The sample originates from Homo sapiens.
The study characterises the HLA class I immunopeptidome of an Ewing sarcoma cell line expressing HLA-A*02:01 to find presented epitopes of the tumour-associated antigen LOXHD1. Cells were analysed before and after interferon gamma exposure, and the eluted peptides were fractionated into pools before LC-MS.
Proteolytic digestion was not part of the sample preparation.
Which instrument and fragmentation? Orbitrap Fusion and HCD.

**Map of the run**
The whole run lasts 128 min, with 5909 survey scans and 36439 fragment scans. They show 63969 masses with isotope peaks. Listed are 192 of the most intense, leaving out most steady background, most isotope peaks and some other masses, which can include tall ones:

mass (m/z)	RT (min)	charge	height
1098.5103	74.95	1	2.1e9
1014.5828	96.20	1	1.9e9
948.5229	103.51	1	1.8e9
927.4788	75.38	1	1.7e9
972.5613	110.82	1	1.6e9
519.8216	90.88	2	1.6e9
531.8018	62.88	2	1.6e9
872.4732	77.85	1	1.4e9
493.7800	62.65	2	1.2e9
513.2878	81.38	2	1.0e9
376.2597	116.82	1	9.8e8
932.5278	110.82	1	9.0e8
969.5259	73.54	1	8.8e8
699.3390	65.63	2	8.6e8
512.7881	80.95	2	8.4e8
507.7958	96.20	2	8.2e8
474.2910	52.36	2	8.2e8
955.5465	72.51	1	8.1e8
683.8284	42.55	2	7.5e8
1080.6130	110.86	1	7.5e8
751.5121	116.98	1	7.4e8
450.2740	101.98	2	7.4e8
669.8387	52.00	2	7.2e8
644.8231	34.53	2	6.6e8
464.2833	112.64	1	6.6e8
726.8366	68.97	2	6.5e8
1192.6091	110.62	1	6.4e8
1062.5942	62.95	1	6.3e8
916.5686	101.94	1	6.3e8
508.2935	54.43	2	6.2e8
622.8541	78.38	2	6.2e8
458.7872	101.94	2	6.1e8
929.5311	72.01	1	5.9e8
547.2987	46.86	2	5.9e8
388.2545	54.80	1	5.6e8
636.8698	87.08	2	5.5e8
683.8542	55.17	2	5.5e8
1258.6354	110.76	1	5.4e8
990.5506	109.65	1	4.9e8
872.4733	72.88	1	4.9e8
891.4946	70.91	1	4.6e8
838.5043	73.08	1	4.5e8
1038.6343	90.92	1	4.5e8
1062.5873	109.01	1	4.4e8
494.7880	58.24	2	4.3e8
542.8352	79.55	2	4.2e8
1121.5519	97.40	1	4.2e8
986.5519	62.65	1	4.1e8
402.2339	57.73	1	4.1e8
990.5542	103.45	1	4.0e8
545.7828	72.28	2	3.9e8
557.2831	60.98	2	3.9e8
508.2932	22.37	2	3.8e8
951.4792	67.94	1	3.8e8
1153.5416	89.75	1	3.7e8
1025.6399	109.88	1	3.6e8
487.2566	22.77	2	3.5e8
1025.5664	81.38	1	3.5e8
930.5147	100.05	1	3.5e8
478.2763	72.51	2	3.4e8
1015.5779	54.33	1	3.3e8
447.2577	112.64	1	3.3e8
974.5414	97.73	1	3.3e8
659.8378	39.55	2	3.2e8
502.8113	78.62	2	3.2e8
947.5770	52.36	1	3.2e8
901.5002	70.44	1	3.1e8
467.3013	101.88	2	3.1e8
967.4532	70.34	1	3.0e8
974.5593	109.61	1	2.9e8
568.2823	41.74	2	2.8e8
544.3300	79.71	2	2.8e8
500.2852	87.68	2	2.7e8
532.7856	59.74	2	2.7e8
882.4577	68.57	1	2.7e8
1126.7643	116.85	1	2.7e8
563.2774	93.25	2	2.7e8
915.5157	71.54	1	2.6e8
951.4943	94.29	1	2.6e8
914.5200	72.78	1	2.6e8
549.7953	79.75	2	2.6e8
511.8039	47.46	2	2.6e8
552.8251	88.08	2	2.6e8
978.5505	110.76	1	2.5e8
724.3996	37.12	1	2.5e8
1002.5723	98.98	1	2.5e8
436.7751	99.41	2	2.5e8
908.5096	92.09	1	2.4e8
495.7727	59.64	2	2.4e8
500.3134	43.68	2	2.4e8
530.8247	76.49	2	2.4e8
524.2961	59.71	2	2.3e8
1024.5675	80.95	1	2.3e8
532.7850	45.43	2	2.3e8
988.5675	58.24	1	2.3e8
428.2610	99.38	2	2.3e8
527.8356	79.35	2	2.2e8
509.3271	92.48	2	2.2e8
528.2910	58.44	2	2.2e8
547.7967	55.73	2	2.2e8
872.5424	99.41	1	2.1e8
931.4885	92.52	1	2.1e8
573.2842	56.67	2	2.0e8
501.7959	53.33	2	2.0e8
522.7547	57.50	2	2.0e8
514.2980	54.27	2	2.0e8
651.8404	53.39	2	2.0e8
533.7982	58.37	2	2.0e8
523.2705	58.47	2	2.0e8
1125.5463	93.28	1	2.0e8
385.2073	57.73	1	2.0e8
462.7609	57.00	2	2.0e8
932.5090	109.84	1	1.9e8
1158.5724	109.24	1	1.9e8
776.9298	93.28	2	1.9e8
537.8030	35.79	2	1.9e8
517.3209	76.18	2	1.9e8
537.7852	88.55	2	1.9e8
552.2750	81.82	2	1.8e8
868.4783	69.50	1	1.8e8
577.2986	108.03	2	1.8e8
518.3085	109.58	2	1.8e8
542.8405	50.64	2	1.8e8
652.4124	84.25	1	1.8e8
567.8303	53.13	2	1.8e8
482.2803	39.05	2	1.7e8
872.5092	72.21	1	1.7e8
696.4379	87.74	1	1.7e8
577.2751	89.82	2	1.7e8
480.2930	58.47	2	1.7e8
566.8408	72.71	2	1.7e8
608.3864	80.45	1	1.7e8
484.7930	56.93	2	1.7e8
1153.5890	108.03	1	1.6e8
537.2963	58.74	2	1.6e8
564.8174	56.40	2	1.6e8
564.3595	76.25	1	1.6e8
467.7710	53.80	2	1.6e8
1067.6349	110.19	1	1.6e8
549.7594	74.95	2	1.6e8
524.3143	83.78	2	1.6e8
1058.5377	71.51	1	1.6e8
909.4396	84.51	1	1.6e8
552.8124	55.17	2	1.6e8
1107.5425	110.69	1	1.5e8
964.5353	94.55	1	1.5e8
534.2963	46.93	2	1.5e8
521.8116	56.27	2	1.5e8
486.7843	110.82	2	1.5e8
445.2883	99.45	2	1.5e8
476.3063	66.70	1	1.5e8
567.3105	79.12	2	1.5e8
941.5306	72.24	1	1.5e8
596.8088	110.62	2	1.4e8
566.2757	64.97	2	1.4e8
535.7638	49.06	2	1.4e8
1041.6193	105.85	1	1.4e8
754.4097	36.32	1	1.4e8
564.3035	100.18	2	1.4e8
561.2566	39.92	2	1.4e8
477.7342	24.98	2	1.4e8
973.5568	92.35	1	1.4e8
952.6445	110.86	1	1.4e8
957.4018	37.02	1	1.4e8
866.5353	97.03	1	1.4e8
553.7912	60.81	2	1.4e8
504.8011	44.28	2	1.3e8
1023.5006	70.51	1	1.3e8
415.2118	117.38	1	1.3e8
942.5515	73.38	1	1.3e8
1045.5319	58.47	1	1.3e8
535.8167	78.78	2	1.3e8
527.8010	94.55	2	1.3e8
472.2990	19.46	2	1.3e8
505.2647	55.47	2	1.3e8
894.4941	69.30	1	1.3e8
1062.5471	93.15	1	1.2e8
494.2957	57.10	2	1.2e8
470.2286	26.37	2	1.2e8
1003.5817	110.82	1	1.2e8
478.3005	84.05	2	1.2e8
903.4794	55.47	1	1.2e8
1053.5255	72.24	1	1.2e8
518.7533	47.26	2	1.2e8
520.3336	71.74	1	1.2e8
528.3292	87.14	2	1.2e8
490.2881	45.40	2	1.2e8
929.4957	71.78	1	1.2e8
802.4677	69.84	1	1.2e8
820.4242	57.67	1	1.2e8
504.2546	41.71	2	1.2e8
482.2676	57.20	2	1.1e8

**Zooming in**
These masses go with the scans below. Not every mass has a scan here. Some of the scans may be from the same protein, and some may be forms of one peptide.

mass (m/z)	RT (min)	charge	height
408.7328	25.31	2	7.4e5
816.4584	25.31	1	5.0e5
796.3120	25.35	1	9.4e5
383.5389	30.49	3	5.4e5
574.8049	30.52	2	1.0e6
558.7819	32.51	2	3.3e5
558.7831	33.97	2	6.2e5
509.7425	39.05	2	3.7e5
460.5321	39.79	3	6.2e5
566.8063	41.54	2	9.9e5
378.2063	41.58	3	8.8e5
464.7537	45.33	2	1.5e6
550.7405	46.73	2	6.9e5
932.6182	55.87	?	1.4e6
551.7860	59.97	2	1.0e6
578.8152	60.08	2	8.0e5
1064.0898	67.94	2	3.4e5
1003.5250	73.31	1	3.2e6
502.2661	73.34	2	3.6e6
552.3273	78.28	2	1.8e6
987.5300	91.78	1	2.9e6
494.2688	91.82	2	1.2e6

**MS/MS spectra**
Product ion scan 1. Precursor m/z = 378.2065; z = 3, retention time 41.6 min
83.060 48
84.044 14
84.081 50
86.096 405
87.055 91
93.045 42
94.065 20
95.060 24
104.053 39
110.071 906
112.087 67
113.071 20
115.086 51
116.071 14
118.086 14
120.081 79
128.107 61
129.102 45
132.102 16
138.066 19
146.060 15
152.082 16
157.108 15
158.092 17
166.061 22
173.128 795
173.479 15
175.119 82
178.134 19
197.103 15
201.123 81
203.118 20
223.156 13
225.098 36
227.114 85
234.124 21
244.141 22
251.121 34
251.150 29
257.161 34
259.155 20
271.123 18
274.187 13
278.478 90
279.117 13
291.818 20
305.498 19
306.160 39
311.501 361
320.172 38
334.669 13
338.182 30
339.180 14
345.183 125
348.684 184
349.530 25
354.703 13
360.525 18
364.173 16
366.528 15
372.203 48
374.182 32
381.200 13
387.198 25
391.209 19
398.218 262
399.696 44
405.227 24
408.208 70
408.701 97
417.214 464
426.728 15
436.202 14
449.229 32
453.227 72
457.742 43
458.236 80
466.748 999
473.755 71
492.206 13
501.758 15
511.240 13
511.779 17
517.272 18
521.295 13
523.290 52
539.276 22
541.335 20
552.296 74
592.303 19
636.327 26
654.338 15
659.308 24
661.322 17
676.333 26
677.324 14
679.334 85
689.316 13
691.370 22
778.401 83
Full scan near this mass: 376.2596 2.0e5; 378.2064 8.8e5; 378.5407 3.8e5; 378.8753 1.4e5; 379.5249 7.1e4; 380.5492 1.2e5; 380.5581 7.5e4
First choice: SLHSRFMRV 99%
Identified fragments:
  118.086 y1 +V
  274.187 y2 +R
  405.227 y3 +M
  203.118 y3^2+
  552.296 y4 +F
  354.703 y5^2+ +R
  398.218 y6^2+ +S
  466.748 y7^2+ +H
  311.501 y7^3+
  523.290 y8^2+ +L
  201.123 b2 +SL
  338.182 b3 +H
  257.161 y2-17
  691.370 y5-17
  778.401 y6-17
  457.742 y7-18^2+
  458.236 y7-17^2+
  320.172 b3-18
  173.128 a2
  372.203 p-18^3+
  197.103 internal HS-28
  223.156 internal LH-28
  225.098 internal HS
  244.141 internal SR
  251.121 internal FM-28
  251.150 internal LH
  279.117 internal FM
  381.200 internal HSR
  391.209 internal SRF
  86.096 immonium L/I
  104.053 immonium M
  110.071 immonium H
  112.087 immonium R-17
  120.081 immonium F

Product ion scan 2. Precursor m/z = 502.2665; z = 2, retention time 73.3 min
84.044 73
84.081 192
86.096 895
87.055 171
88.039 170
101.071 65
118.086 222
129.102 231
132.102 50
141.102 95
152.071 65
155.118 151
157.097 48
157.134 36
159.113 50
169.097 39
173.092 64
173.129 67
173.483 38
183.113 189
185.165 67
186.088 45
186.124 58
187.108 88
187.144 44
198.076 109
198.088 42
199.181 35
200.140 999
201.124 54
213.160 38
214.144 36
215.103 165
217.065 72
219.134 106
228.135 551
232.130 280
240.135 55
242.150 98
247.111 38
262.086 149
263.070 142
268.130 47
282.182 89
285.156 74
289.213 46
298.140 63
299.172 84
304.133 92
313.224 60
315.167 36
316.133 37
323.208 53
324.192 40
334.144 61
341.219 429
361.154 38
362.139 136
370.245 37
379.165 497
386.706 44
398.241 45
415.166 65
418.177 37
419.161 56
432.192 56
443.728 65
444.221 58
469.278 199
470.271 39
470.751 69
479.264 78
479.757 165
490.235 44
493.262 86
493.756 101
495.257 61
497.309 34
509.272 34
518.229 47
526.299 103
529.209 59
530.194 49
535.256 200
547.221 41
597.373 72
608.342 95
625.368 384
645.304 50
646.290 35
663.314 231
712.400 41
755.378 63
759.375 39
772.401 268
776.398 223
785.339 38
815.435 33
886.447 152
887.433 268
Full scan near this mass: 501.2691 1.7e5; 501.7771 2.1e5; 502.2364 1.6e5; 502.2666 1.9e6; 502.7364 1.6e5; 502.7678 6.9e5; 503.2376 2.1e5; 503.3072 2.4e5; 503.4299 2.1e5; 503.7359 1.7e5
First choice: NLLQGVM[Oxidation]NV 99%
Identified fragments:
  118.086 y1 +V
  232.130 y2 +N
  379.165 y3 +M[Oxidation]
  535.256 y5 +GV
  663.314 y6 +Q
  776.398 y7 +L
  228.135 b2 +NL
  341.219 b3 +L
  469.278 b4 +Q
  526.299 b5 +G
  625.368 b6 +V
  772.401 b7 +M[Oxidation]
  886.447 b8 +N
  215.103 y2-17
  315.167 y3-64
  361.154 y3-18
  362.139 y3-17
  518.229 y5-17
  646.290 y6-17
  712.400 y7-64
  759.375 y7-17
  323.208 b3-18
  324.192 b3-17
  509.272 b5-17
  608.342 b6-17
  755.378 b7-17
  87.055 a1
  200.140 a2
  313.224 a3
  597.373 a6
  470.271 p-64^2+
  493.262 p-18^2+
  493.756 p-17^2+
  129.102 internal GV-28
  157.097 internal GV
  186.088 internal QG
  242.150 internal LQ
  247.111 internal VM[Oxidation]
  262.086 internal M[Oxidation]N
  285.156 internal QGV
  299.172 internal LQG
  304.133 internal GVM[Oxidation]
  398.241 internal LQGV
  418.177 internal GVM[Oxidation]N
  432.192 internal QGVM[Oxidation]
  84.044 immonium Q-17
  86.096 immonium L/I
  101.071 immonium Q

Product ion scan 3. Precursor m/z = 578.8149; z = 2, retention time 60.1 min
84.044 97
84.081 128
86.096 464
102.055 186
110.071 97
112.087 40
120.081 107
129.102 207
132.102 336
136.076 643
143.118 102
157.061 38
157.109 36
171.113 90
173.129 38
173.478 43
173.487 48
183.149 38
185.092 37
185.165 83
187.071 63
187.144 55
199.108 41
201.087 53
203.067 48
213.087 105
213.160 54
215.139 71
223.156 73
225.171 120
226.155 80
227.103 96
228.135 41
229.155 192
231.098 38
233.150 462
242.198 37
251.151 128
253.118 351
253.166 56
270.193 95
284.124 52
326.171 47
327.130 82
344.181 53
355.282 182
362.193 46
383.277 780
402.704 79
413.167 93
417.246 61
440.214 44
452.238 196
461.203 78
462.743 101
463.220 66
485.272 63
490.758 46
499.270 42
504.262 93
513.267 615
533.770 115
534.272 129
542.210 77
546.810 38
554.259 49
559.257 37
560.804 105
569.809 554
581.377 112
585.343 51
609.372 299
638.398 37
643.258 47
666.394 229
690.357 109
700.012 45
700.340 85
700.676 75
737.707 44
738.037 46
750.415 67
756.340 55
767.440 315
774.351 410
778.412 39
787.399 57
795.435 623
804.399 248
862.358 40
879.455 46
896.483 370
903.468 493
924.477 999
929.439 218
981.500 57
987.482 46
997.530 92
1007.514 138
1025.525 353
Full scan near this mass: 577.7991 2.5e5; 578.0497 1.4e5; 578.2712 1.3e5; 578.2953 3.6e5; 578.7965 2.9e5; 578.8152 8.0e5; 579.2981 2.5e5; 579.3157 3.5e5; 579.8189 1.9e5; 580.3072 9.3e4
First choice: RLLPEGEETL 99%
Identified fragments:
  132.102 y1 +L
  233.150 y2 +T
  362.193 y3 +E
  774.351 y7
  270.193 b2 +RL
  383.277 b3 +L
  609.372 b5 +PE
  666.394 b6 +G
  795.435 b7 +E
  924.477 b8 +E
  462.743 b8^2+
  1025.525 b9 +T
  513.267 b9^2+
  215.139 y2-18
  344.181 y3-18
  756.340 y7-18
  253.166 b2-17
  778.412 b7-17
  1007.514 b9-18
  504.262 b9-18^2+
  242.198 a2
  355.282 a3
  581.377 a5
  638.398 a6
  767.440 a7
  896.483 a8
  997.530 a9
  569.809 p-18^2+
  187.071 internal EG
  199.108 internal PE-28
  213.087 internal ET-18
  227.103 internal PE
  231.098 internal ET
  284.124 internal PEG
  413.167 internal PEGE
  542.210 internal PEGEE
  643.258 internal PEGEET
  84.044 immonium E-18
  86.096 immonium L/I
  102.055 immonium E
  112.087 immonium R-17

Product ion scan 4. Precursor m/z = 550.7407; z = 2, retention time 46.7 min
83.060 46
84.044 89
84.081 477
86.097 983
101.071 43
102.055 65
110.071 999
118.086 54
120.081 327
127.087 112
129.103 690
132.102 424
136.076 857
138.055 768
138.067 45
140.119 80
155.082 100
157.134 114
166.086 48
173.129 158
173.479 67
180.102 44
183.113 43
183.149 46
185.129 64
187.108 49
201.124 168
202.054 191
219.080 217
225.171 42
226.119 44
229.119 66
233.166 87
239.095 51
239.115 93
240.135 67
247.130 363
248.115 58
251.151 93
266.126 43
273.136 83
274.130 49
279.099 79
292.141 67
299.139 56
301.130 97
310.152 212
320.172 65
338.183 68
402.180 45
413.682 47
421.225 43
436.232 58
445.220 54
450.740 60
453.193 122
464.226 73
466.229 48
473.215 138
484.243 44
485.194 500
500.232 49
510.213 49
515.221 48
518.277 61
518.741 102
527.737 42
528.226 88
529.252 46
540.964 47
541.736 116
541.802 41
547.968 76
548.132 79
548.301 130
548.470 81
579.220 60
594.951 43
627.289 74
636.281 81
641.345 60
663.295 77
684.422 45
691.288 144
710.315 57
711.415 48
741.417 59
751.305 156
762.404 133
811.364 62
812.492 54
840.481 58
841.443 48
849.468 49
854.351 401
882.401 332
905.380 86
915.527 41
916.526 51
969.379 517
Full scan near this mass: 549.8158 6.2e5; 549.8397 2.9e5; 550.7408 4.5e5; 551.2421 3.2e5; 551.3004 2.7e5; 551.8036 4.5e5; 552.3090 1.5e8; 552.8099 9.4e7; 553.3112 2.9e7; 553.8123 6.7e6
First choice: AM[Oxidation]ATHYYDL 99%
Identified fragments:
  132.102 y1 +L
  247.130 y2 +D
  710.315 y5 +HYY
  811.364 y6 +T
  882.401 y7 +A
  515.221 y8^2+ +M[Oxidation]
  219.080 b2 +AM[Oxidation]
  528.226 b5 +ATH
  691.288 b6 +Y
  854.351 b7 +Y
  969.379 b8 +D
  485.194 b8^2+
  229.119 y2-18
  155.082 b2-64
  226.119 b3-64
  464.226 b5-64
  510.213 b5-18
  627.289 b6-64
  905.380 b8-64
  500.232 a5
  663.295 a6
  518.741 p-64^2+
  541.736 p-18^2+
  239.115 internal TH
  273.136 internal HY-28
  279.099 internal YD
  292.141 internal ATH-18
  301.130 internal HY
  310.152 internal ATH
  402.180 internal THY
  473.215 internal ATHY
  579.220 internal HYYD
  86.097 immonium L/I
  110.071 immonium H
  136.076 immonium Y

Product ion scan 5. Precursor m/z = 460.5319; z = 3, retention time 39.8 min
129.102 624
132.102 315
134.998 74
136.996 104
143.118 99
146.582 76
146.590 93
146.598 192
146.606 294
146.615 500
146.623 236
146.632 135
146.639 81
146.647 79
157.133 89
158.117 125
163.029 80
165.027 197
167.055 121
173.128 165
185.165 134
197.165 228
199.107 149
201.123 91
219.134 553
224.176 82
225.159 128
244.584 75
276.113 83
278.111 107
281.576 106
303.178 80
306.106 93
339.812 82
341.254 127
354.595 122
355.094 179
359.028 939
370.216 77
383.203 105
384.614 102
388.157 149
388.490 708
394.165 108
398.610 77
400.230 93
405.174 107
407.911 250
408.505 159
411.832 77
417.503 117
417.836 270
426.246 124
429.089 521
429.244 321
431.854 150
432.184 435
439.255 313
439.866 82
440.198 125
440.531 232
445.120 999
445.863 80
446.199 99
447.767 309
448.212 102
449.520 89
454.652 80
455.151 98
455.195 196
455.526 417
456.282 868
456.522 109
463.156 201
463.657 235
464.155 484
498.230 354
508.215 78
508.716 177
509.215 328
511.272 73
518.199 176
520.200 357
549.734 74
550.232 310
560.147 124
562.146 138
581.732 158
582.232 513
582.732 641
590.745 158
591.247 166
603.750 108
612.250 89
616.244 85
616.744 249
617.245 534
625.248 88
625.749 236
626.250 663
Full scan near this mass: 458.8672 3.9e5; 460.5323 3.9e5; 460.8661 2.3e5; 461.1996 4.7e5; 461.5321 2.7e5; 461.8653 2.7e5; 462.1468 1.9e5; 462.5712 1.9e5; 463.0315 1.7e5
First choice: not identified

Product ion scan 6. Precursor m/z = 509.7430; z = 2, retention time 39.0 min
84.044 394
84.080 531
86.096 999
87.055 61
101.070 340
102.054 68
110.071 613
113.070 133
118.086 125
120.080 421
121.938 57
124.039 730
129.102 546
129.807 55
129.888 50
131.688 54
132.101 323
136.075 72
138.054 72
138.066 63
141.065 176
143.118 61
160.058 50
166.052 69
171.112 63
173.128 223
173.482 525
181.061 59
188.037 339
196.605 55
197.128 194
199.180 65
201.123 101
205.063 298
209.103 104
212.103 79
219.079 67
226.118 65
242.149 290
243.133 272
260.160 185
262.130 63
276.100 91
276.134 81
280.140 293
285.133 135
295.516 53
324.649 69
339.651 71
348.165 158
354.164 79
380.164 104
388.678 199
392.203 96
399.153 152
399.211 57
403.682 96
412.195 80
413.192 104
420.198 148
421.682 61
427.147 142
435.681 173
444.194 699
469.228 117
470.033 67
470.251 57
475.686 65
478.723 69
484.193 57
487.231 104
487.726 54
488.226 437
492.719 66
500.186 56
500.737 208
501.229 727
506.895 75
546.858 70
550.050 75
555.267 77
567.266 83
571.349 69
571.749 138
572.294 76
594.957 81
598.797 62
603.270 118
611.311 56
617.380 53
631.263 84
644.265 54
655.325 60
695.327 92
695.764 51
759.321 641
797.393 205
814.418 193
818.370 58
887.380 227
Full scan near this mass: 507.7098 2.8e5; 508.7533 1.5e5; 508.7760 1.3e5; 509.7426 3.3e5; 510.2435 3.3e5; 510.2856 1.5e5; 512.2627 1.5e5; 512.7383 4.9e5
First choice: GM[Oxidation]AAHFQQL 99%
Identified fragments:
  132.101 y1 +L
  260.160 y2 +Q
  814.418 y7
  205.063 b2 +GM[Oxidation]
  276.100 b3 +A
  484.193 b5 +AH
  631.263 b6 +F
  759.321 b7 +Q
  380.164 b7^2+
  887.380 b8 +Q
  444.194 b8^2+
  242.149 y2-18
  243.133 y2-17
  797.393 y7-17
  141.065 b2-64
  212.103 b3-64
  420.198 b5-64
  567.266 b6-64
  695.327 b7-64
  435.681 b8-17^2+
  603.270 a6
  500.737 p-18^2+
  501.229 p-17^2+
  280.140 internal AAH
  413.192 internal HFQ
  84.044 immonium Q-17
  86.096 immonium L/I
  101.070 immonium Q
  110.071 immonium H
  120.080 immonium F

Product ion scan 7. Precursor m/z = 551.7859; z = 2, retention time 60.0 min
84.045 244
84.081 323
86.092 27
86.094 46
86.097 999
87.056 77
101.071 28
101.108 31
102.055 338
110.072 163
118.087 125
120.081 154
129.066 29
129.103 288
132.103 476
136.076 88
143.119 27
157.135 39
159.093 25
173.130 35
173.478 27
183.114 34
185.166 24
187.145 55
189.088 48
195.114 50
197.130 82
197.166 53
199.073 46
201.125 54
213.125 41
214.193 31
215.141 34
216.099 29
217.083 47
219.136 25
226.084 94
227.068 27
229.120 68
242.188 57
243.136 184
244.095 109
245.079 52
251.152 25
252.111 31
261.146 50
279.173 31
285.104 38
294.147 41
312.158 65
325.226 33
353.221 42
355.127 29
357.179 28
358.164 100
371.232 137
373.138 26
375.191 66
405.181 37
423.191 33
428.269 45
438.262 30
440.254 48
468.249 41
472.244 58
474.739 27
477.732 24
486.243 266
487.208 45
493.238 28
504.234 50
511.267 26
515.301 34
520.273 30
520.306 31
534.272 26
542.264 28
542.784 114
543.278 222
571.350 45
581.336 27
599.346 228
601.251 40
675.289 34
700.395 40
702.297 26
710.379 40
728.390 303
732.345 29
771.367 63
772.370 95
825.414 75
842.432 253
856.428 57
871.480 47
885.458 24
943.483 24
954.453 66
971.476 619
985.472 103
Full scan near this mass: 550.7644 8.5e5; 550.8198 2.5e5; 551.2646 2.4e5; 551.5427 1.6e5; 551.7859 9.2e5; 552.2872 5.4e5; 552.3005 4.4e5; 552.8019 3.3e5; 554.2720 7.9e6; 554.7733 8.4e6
First choice: KIEDLENEI 99%
Identified fragments:
  132.103 y1 +I
  261.146 y2 +E
  375.191 y3 +N
  504.234 y4 +E
  732.345 y6 +DL
  242.188 b2 +KI
  371.232 b3 +E
  599.346 b5 +DL
  728.390 b6 +E
  842.432 b7 +N
  971.476 b8 +E
  486.243 b8^2+
  243.136 y2-18
  357.179 y3-18
  358.164 y3-17
  487.208 y4-17
  353.221 b3-18
  468.249 b4-18
  581.336 b5-18
  710.379 b6-18
  954.453 b8-17
  477.732 b8-17^2+
  101.108 a1
  214.193 a2
  571.350 a5
  700.395 a6
  943.483 a8
  542.784 p-18^2+
  543.278 p-17^2+
  201.125 internal DL-28
  216.099 internal EN-28
  217.083 internal ED-28
  226.084 internal EN-18
  227.068 internal ED-18
  229.120 internal DL
  244.095 internal EN
  245.079 internal ED
  355.127 internal ENE-18
  373.138 internal ENE
  84.045 immonium E-18
  84.081 immonium K-17
  86.097 immonium L/I
  87.056 immonium N
  102.055 immonium E
Another precursor seems to contribute: KLWSPDEEV/2 at m/z 551.77, with y1 118.087, b3 428.269, b4 515.301, y6 675.289, b7 856.428, b8 985.472

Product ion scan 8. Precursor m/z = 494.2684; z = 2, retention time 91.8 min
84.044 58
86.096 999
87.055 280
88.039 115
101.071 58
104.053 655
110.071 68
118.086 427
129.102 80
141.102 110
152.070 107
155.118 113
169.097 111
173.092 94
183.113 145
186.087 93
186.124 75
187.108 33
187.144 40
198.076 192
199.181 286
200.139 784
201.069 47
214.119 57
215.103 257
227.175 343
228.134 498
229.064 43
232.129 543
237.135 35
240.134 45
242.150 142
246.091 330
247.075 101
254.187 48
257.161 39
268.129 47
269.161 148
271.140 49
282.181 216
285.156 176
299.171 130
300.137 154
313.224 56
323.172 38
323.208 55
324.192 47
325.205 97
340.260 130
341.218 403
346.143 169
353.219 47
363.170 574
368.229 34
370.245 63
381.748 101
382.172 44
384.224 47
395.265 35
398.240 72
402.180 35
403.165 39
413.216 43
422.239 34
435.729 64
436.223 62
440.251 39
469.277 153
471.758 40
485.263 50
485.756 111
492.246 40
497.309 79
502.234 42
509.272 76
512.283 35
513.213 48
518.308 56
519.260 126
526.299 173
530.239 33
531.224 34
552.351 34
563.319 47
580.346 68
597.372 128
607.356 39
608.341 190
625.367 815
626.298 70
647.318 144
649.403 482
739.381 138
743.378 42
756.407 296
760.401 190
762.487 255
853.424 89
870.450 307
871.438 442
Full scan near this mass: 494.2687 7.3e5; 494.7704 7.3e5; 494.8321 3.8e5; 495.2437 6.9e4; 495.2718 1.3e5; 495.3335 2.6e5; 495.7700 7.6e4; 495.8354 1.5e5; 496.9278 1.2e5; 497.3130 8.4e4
Relative to scan 2, this peptide measures about 16.00 Da lighter. Shared peaks include that scan's b2, b3, b4, b5, b6, y1 and y2. Moved by the same mass: that scan's b7 to 756.407, b8 to 870.450, y3 to 363.170, y5 to 519.260, y6 to 647.318.
First choice: NLLQGVMNV 99%
Identified fragments:
  118.086 y1 +V
  232.129 y2 +N
  363.170 y3 +M
  519.260 y5 +GV
  647.318 y6 +Q
  760.401 y7 +L
  228.134 b2 +NL
  341.218 b3 +L
  469.277 b4 +Q
  526.299 b5 +G
  625.367 b6 +V
  756.407 b7 +M
  870.450 b8 +N
  214.119 y2-18
  215.103 y2-17
  346.143 y3-17
  502.234 y5-17
  743.378 y7-17
  323.208 b3-18
  324.192 b3-17
  509.272 b5-17
  607.356 b6-18
  608.341 b6-17
  739.381 b7-17
  853.424 b8-17
  87.055 a1
  200.139 a2
  313.224 a3
  597.372 a6
  485.263 p-18^2+
  485.756 p-17^2+
  186.087 internal QG
  199.181 internal LL-28
  227.175 internal LL
  242.150 internal LQ
  246.091 internal MN
  285.156 internal QGV
  299.171 internal LQG
  398.240 internal LQGV
  402.180 internal GVMN
  84.044 immonium Q-17
  86.096 immonium L/I
  101.071 immonium Q
  104.053 immonium M

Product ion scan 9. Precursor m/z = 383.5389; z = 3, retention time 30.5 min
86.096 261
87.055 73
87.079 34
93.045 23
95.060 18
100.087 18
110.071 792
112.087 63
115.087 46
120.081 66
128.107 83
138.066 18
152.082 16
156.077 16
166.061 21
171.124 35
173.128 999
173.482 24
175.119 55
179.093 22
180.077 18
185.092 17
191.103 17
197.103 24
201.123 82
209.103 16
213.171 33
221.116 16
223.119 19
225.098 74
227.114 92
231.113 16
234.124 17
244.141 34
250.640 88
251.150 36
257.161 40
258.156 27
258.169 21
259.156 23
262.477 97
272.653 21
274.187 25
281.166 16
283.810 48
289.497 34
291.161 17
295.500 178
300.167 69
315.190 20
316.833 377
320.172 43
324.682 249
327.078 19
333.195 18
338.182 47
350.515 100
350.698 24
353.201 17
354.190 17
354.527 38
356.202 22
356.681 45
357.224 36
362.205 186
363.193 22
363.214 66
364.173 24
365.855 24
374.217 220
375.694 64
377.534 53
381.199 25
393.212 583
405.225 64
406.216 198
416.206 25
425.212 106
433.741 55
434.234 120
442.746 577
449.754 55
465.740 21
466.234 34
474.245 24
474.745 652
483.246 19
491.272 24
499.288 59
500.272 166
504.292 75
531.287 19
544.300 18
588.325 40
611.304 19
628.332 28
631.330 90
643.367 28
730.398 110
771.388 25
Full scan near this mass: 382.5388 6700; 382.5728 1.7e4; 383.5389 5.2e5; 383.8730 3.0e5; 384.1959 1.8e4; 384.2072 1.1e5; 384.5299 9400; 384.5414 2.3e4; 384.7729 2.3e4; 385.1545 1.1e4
Relative to scan 1, this peptide measures about 16.00 Da heavier. Shared peaks include that scan's b2, b3 and y2. Moved by the same mass, divided by the ion's charge: that scan's y6^2+ to 406.216, y7^2+ to 474.745, y7^3+ to 316.833, y8^2+ to 531.287.
First choice: SLHSRFM[Oxidation]RV 99%
Identified fragments:
  274.187 y2 +RV
  406.216 y6^2+
  474.745 y7^2+ +H
  316.833 y7^3+
  531.287 y8^2+ +L
  354.527 y8^3+
  201.123 b2 +SL
  338.182 b3 +H
  425.212 b4 +S
  291.161 b5^2+ +R
  257.161 y2-17
  357.224 y3-64
  504.292 y4-64
  354.190 y5-17^2+
  374.217 y6-64^2+
  442.746 y7-64^2+
  465.740 y7-18^2+
  466.234 y7-17^2+
  499.288 y8-64^2+
  320.172 b3-18
  173.128 a2
  362.205 p-64^3+
  377.534 p-18^3+
  381.199 internal HSR
  86.096 immonium L/I
  110.071 immonium H
  112.087 immonium R-17
  120.081 immonium F

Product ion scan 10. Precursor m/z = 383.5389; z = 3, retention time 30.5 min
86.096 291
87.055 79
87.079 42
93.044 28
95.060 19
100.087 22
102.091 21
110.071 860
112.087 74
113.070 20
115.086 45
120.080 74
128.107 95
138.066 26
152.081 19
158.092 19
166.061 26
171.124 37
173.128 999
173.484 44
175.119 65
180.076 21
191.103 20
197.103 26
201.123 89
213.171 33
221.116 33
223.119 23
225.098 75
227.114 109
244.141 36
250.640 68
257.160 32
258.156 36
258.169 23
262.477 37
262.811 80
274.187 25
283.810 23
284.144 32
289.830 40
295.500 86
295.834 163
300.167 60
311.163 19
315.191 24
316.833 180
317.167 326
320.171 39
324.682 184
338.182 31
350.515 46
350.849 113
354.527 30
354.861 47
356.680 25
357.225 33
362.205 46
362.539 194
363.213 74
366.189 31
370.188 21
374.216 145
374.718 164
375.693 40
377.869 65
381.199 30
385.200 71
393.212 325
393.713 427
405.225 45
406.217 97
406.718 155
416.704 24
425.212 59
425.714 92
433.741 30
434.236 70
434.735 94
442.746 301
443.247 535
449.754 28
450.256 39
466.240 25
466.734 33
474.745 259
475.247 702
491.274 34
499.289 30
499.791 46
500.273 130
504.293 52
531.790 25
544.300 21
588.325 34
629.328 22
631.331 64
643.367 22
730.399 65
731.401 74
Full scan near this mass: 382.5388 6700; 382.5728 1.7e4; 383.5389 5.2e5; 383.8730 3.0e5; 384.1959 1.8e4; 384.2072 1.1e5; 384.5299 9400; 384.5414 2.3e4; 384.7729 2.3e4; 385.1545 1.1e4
The same precursor as scan 9 and at about the same time. The peaks in common include that scan's b2, b3, b4, y2, y6^2+, y7^2+, y7^3+ and y8^3+.
First choice: SLHSRFM[Oxidation]RV 80%
Identified fragments:
  274.187 y2 +RV
  406.217 y6^2+
  474.745 y7^2+ +H
  316.833 y7^3+
  354.527 y8^3+ +L
  201.123 b2 +SL
  338.182 b3 +H
  425.212 b4 +S
  257.160 y2-17
  357.225 y3-64
  504.293 y4-64
  374.216 y6-64^2+
  442.746 y7-64^2+
  320.171 b3-18
  173.128 a2
  362.205 p-64^3+
  381.199 internal HSR
  86.096 immonium L/I
  110.071 immonium H
  112.087 immonium R-17
  120.080 immonium F

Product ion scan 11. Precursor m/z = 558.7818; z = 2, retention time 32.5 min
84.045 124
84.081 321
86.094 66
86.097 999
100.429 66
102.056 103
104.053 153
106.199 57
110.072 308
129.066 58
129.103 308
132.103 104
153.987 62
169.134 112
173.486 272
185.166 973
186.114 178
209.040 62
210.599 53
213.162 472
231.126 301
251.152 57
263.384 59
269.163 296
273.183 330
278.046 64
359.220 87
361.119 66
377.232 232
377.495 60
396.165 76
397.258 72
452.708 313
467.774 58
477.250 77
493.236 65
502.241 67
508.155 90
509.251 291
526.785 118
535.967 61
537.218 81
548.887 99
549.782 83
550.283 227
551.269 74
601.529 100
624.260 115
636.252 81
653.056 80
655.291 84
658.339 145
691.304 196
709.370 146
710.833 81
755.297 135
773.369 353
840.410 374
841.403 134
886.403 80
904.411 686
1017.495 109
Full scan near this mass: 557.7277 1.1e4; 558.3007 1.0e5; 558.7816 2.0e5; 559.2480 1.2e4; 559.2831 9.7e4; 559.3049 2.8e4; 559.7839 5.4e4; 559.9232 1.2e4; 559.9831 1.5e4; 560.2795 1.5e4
First choice: VLMDNM[Oxidation]KHL 99%
Identified fragments:
  132.103 y1 +L
  269.163 y2 +H
  397.258 y3 +K
  658.339 y5 +NM[Oxidation]
  773.369 y6 +D
  904.411 y7 +M
  452.708 y7^2+
  1017.495 y8 +L
  509.251 y8^2+
  213.162 b2 +VL
  493.236 b8^2+
  251.152 y2-18
  709.370 y6-64
  840.410 y7-64
  886.403 y7-18
  477.250 y8-64^2+
  185.166 a2
  526.785 p-64^2+
  549.782 p-18^2+
  361.119 internal MDN
  508.155 internal MDNM[Oxidation]
  84.081 immonium K-17
  86.097 immonium L/I
  104.053 immonium M
  110.072 immonium H

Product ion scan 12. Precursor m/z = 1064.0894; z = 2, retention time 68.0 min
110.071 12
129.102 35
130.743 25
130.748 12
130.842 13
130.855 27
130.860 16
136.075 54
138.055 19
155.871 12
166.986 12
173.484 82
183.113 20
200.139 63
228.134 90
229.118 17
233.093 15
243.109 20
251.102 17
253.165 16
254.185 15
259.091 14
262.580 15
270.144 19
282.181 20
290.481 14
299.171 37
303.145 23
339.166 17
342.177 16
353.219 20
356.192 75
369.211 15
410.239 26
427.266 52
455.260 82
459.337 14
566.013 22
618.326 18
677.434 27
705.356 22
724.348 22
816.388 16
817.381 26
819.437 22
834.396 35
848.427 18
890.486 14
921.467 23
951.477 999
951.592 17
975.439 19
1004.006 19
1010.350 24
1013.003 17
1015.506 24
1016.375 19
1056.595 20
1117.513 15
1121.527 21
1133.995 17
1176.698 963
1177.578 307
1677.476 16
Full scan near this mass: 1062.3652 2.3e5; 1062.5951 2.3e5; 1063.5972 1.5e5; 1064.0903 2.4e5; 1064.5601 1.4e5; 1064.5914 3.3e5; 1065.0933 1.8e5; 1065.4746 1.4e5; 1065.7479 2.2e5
First choice: unidentified

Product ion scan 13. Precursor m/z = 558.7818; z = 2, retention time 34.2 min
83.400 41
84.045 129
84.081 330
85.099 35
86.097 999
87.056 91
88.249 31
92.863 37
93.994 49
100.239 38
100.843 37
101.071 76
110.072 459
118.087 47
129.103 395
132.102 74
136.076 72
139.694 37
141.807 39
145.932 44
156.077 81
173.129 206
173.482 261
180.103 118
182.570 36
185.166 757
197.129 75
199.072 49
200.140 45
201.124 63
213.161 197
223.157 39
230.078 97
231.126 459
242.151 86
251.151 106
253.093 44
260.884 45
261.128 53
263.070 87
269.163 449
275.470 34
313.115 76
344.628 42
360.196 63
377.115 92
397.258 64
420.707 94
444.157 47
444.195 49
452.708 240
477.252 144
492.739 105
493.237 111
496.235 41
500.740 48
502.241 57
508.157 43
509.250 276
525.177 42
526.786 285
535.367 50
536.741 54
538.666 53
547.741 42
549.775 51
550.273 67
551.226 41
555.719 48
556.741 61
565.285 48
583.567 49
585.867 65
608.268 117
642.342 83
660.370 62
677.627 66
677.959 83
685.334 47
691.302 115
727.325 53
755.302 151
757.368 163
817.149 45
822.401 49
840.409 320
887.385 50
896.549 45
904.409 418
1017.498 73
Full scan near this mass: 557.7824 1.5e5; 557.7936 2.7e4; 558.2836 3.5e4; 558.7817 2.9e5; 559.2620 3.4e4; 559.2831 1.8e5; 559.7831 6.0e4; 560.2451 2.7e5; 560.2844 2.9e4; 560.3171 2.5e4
Same precursor as scan 11, but 2 min later. A modification may sit on another residue here, which would move the fragments between the two sites. The peaks in common include scan 11's b8^2+, y1, y2, y3, y7, y7^2+, y8 and y8^2+.
First choice: VLM[Oxidation]DNMKHL 99%
Identified fragments:
  132.102 y1 +L
  269.163 y2 +H
  397.258 y3 +K
  642.342 y5 +NM
  757.368 y6 +D
  904.409 y7 +M[Oxidation]
  452.708 y7^2+
  1017.498 y8 +L
  509.250 y8^2+
  213.161 b2 +VL
  360.196 b3 +M[Oxidation]
  493.237 b8^2+
  251.151 y2-18
  840.409 y7-64
  887.385 y7-17
  420.707 y7-64^2+
  444.195 y7-17^2+
  477.252 y8-64^2+
  500.740 y8-17^2+
  185.166 a2
  526.786 p-64^2+
  549.775 p-18^2+
  550.273 p-17^2+
  230.078 internal DN
  261.128 internal LM[Oxidation]
  263.070 internal M[Oxidation]D
  377.115 internal M[Oxidation]DN
  508.157 internal M[Oxidation]DNM
  84.081 immonium K-17
  86.097 immonium L/I
  87.056 immonium N
  110.072 immonium H

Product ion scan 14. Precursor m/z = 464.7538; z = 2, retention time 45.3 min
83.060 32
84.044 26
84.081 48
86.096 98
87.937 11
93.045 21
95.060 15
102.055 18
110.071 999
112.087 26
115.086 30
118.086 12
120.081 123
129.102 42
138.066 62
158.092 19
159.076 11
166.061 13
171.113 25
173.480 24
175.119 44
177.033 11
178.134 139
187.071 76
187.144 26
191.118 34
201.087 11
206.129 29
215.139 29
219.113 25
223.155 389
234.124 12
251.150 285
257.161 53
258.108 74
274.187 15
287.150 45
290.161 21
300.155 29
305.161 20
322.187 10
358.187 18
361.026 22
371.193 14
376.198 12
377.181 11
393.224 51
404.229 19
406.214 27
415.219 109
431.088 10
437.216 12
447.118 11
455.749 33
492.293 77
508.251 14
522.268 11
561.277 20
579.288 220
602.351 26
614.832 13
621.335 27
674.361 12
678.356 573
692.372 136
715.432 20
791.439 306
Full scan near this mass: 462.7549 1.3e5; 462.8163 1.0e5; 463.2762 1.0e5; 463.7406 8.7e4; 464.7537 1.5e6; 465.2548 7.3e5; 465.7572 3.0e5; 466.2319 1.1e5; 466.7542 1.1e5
First choice: HLGEAFRV 99%
Identified fragments:
  118.086 y1 +V
  274.187 y2 +R
  492.293 y4 +AF
  621.335 y5 +E
  678.356 y6 +G
  791.439 y7 +L
  251.150 b2 +HL
  437.216 b4 +GE
  219.113 b4^2+
  508.251 b5 +A
  406.214 b7^2+ +FR
  257.161 y2-17
  404.229 y3-17
  290.161 b3-18
  223.155 a2
  455.749 p-18^2+
  159.076 internal GE-28
  171.113 internal LG
  187.071 internal GE
  201.087 internal EA
  258.108 internal GEA
  300.155 internal LGE
  371.193 internal LGEA
  84.044 immonium E-18
  86.096 immonium L/I
  102.055 immonium E
  110.071 immonium H
  112.087 immonium R-17
  120.081 immonium F

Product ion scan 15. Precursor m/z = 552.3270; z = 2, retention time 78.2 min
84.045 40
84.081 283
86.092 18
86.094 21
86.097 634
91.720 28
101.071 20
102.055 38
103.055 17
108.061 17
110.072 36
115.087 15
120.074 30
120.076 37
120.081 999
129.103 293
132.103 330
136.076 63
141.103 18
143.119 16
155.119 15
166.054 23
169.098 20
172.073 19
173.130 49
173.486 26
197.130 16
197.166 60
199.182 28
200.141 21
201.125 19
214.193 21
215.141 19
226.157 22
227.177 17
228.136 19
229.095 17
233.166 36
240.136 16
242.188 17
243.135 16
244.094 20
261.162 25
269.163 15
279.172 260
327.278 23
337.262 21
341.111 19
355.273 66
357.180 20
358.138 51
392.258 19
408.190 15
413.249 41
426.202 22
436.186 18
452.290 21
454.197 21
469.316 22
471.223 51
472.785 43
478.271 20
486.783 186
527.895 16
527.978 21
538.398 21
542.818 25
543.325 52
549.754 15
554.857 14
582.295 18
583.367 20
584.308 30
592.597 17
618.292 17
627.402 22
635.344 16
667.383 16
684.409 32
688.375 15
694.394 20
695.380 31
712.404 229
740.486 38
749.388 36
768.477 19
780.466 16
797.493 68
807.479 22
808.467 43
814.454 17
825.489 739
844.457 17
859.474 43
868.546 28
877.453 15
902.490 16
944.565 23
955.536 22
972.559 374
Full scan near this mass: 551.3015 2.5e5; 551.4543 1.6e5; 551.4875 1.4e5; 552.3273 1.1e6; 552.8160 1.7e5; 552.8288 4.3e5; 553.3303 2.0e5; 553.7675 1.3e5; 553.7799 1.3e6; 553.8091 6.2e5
First choice: KIINGGELFL 99%
Identified fragments:
  132.103 y1 +L
  279.172 y2 +F
  392.258 y3 +L
  635.344 y6 +GGE
  749.388 y7 +N
  242.188 b2 +KI
  355.273 b3 +I
  469.316 b4 +N
  712.404 b7 +GGE
  825.489 b8 +L
  413.249 b8^2+
  972.559 b9 +F
  486.783 b9^2+
  261.162 y2-18
  844.457 y8-18
  337.262 b3-18
  452.290 b4-17
  694.394 b7-18
  695.380 b7-17
  807.479 b8-18
  808.467 b8-17
  955.536 b9-17
  478.271 b9-17^2+
  214.193 a2
  327.278 a3
  684.409 a7
  797.493 a8
  944.565 a9
  543.325 p-18^2+
  172.073 internal NG
  199.182 internal II-28
  200.141 internal IN-28
  215.141 internal EL-28
  227.177 internal II
  228.136 internal IN
  229.095 internal NGG
  243.135 internal EL
  244.094 internal GGE
  357.180 internal GGEL
  358.138 internal NGGE
  84.045 immonium E-18
  84.081 immonium K-17
  86.097 immonium L/I
  102.055 immonium E
  120.081 immonium F

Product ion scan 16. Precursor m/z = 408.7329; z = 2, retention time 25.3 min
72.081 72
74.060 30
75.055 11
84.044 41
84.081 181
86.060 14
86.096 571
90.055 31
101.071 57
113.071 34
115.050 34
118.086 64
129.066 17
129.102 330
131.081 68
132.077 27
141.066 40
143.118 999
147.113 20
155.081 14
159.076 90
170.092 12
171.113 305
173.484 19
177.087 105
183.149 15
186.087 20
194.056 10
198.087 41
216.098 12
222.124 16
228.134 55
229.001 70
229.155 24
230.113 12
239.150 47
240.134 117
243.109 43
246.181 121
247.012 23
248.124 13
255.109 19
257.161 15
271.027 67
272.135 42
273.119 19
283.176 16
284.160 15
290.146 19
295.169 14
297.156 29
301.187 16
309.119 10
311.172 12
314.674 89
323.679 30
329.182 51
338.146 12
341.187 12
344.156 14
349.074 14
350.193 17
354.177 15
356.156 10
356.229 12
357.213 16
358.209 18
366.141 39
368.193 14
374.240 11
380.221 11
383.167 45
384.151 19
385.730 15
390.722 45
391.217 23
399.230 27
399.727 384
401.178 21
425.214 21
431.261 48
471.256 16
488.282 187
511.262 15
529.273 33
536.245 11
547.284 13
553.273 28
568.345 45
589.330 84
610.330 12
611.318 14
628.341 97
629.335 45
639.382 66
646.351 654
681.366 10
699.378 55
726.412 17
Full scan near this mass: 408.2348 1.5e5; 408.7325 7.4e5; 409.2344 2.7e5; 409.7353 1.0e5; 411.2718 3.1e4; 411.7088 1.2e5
First choice: GLGTGGQKV 99%
Identified fragments:
  118.086 y1 +V
  246.181 y2 +K
  374.240 y3 +Q
  431.261 y4 +G
  488.282 y5 +G
  589.330 y6 +T
  295.169 y6^2+
  646.351 y7 +G
  323.679 y7^2+
  380.221 y8^2+ +L
  171.113 b2 +GL
  228.134 b3 +G
  329.182 b4 +T
  699.378 b8
  350.193 b8^2+
  229.155 y2-17
  356.229 y3-18
  357.213 y3-17
  471.256 y5-17
  628.341 y7-18
  314.674 y7-18^2+
  311.172 b4-18
  368.193 b5-18
  425.214 b6-18
  553.273 b7-18
  681.366 b8-18
  341.187 b8-18^2+
  143.118 a2
  301.187 a4
  399.727 p-18^2+
  115.050 internal GG
  131.081 internal GT-28
  141.066 internal GT-18
  159.076 internal GT
  186.087 internal GQ
  198.087 internal GTG-18
  216.098 internal GTG
  243.109 internal GGQ
  257.161 internal QK
  273.119 internal GTGG
  344.156 internal TGGQ
  72.081 immonium V
  74.060 immonium T
  84.044 immonium Q-17
  84.081 immonium K-17
  86.096 immonium L/I
  101.071 immonium Q

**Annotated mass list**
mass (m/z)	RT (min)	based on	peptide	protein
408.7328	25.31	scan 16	GLGTGGQKV	ZNF687
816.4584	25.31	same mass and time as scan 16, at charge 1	GLGTGGQKV	ZNF687
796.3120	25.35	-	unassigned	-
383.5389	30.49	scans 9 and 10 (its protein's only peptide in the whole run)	SLHSRFM[Oxidation]RV	FOXO3 (rests on one peptide)
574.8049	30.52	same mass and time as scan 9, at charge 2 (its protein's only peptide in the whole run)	SLHSRFM[Oxidation]RV	FOXO3 (rests on one peptide)
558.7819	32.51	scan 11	VLMDNM[Oxidation]KHL	CENPH
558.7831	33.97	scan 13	VLM[Oxidation]DNMKHL	CENPH
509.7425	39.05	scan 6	GM[Oxidation]AAHFQQL	ZNF687
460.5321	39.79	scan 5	unassigned	-
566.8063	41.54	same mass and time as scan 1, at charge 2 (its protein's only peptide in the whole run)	SLHSRFMRV	FOXO3 (rests on one peptide)
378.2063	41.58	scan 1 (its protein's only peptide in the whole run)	SLHSRFMRV	FOXO3 (rests on one peptide)
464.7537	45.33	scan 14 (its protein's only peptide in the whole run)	HLGEAFRV	MYEOV (rests on one peptide)
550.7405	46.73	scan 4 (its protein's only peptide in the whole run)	AM[Oxidation]ATHYYDL	FBXW8 (rests on one peptide)
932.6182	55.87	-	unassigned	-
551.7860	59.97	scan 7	KIEDLENEI	CENPH
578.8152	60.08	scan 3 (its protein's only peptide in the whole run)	RLLPEGEETL	C1orf52 (rests on one peptide)
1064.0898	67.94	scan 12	unassigned	-
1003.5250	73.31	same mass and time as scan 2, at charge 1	NLLQGVM[Oxidation]NV	VPS53
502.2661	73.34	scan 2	NLLQGVM[Oxidation]NV	VPS53
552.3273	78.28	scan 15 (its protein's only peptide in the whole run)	KIINGGELFL	NDST1 (rests on one peptide)
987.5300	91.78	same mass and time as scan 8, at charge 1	NLLQGVMNV	VPS53
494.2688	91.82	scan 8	NLLQGVMNV	VPS53

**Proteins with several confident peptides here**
- Scans 6 and 16: 2 peptides of Zinc finger protein 687 (ZNF687, Q8N1G0). These scans cover residues 457-465 and 687-695 of its 1237 residues.
- Scans 7, 11 and 13: 2 peptides of Centromere protein H (CENPH, Q9H3R5). These scans cover residues 81-89 and 125-133 of its 247 residues.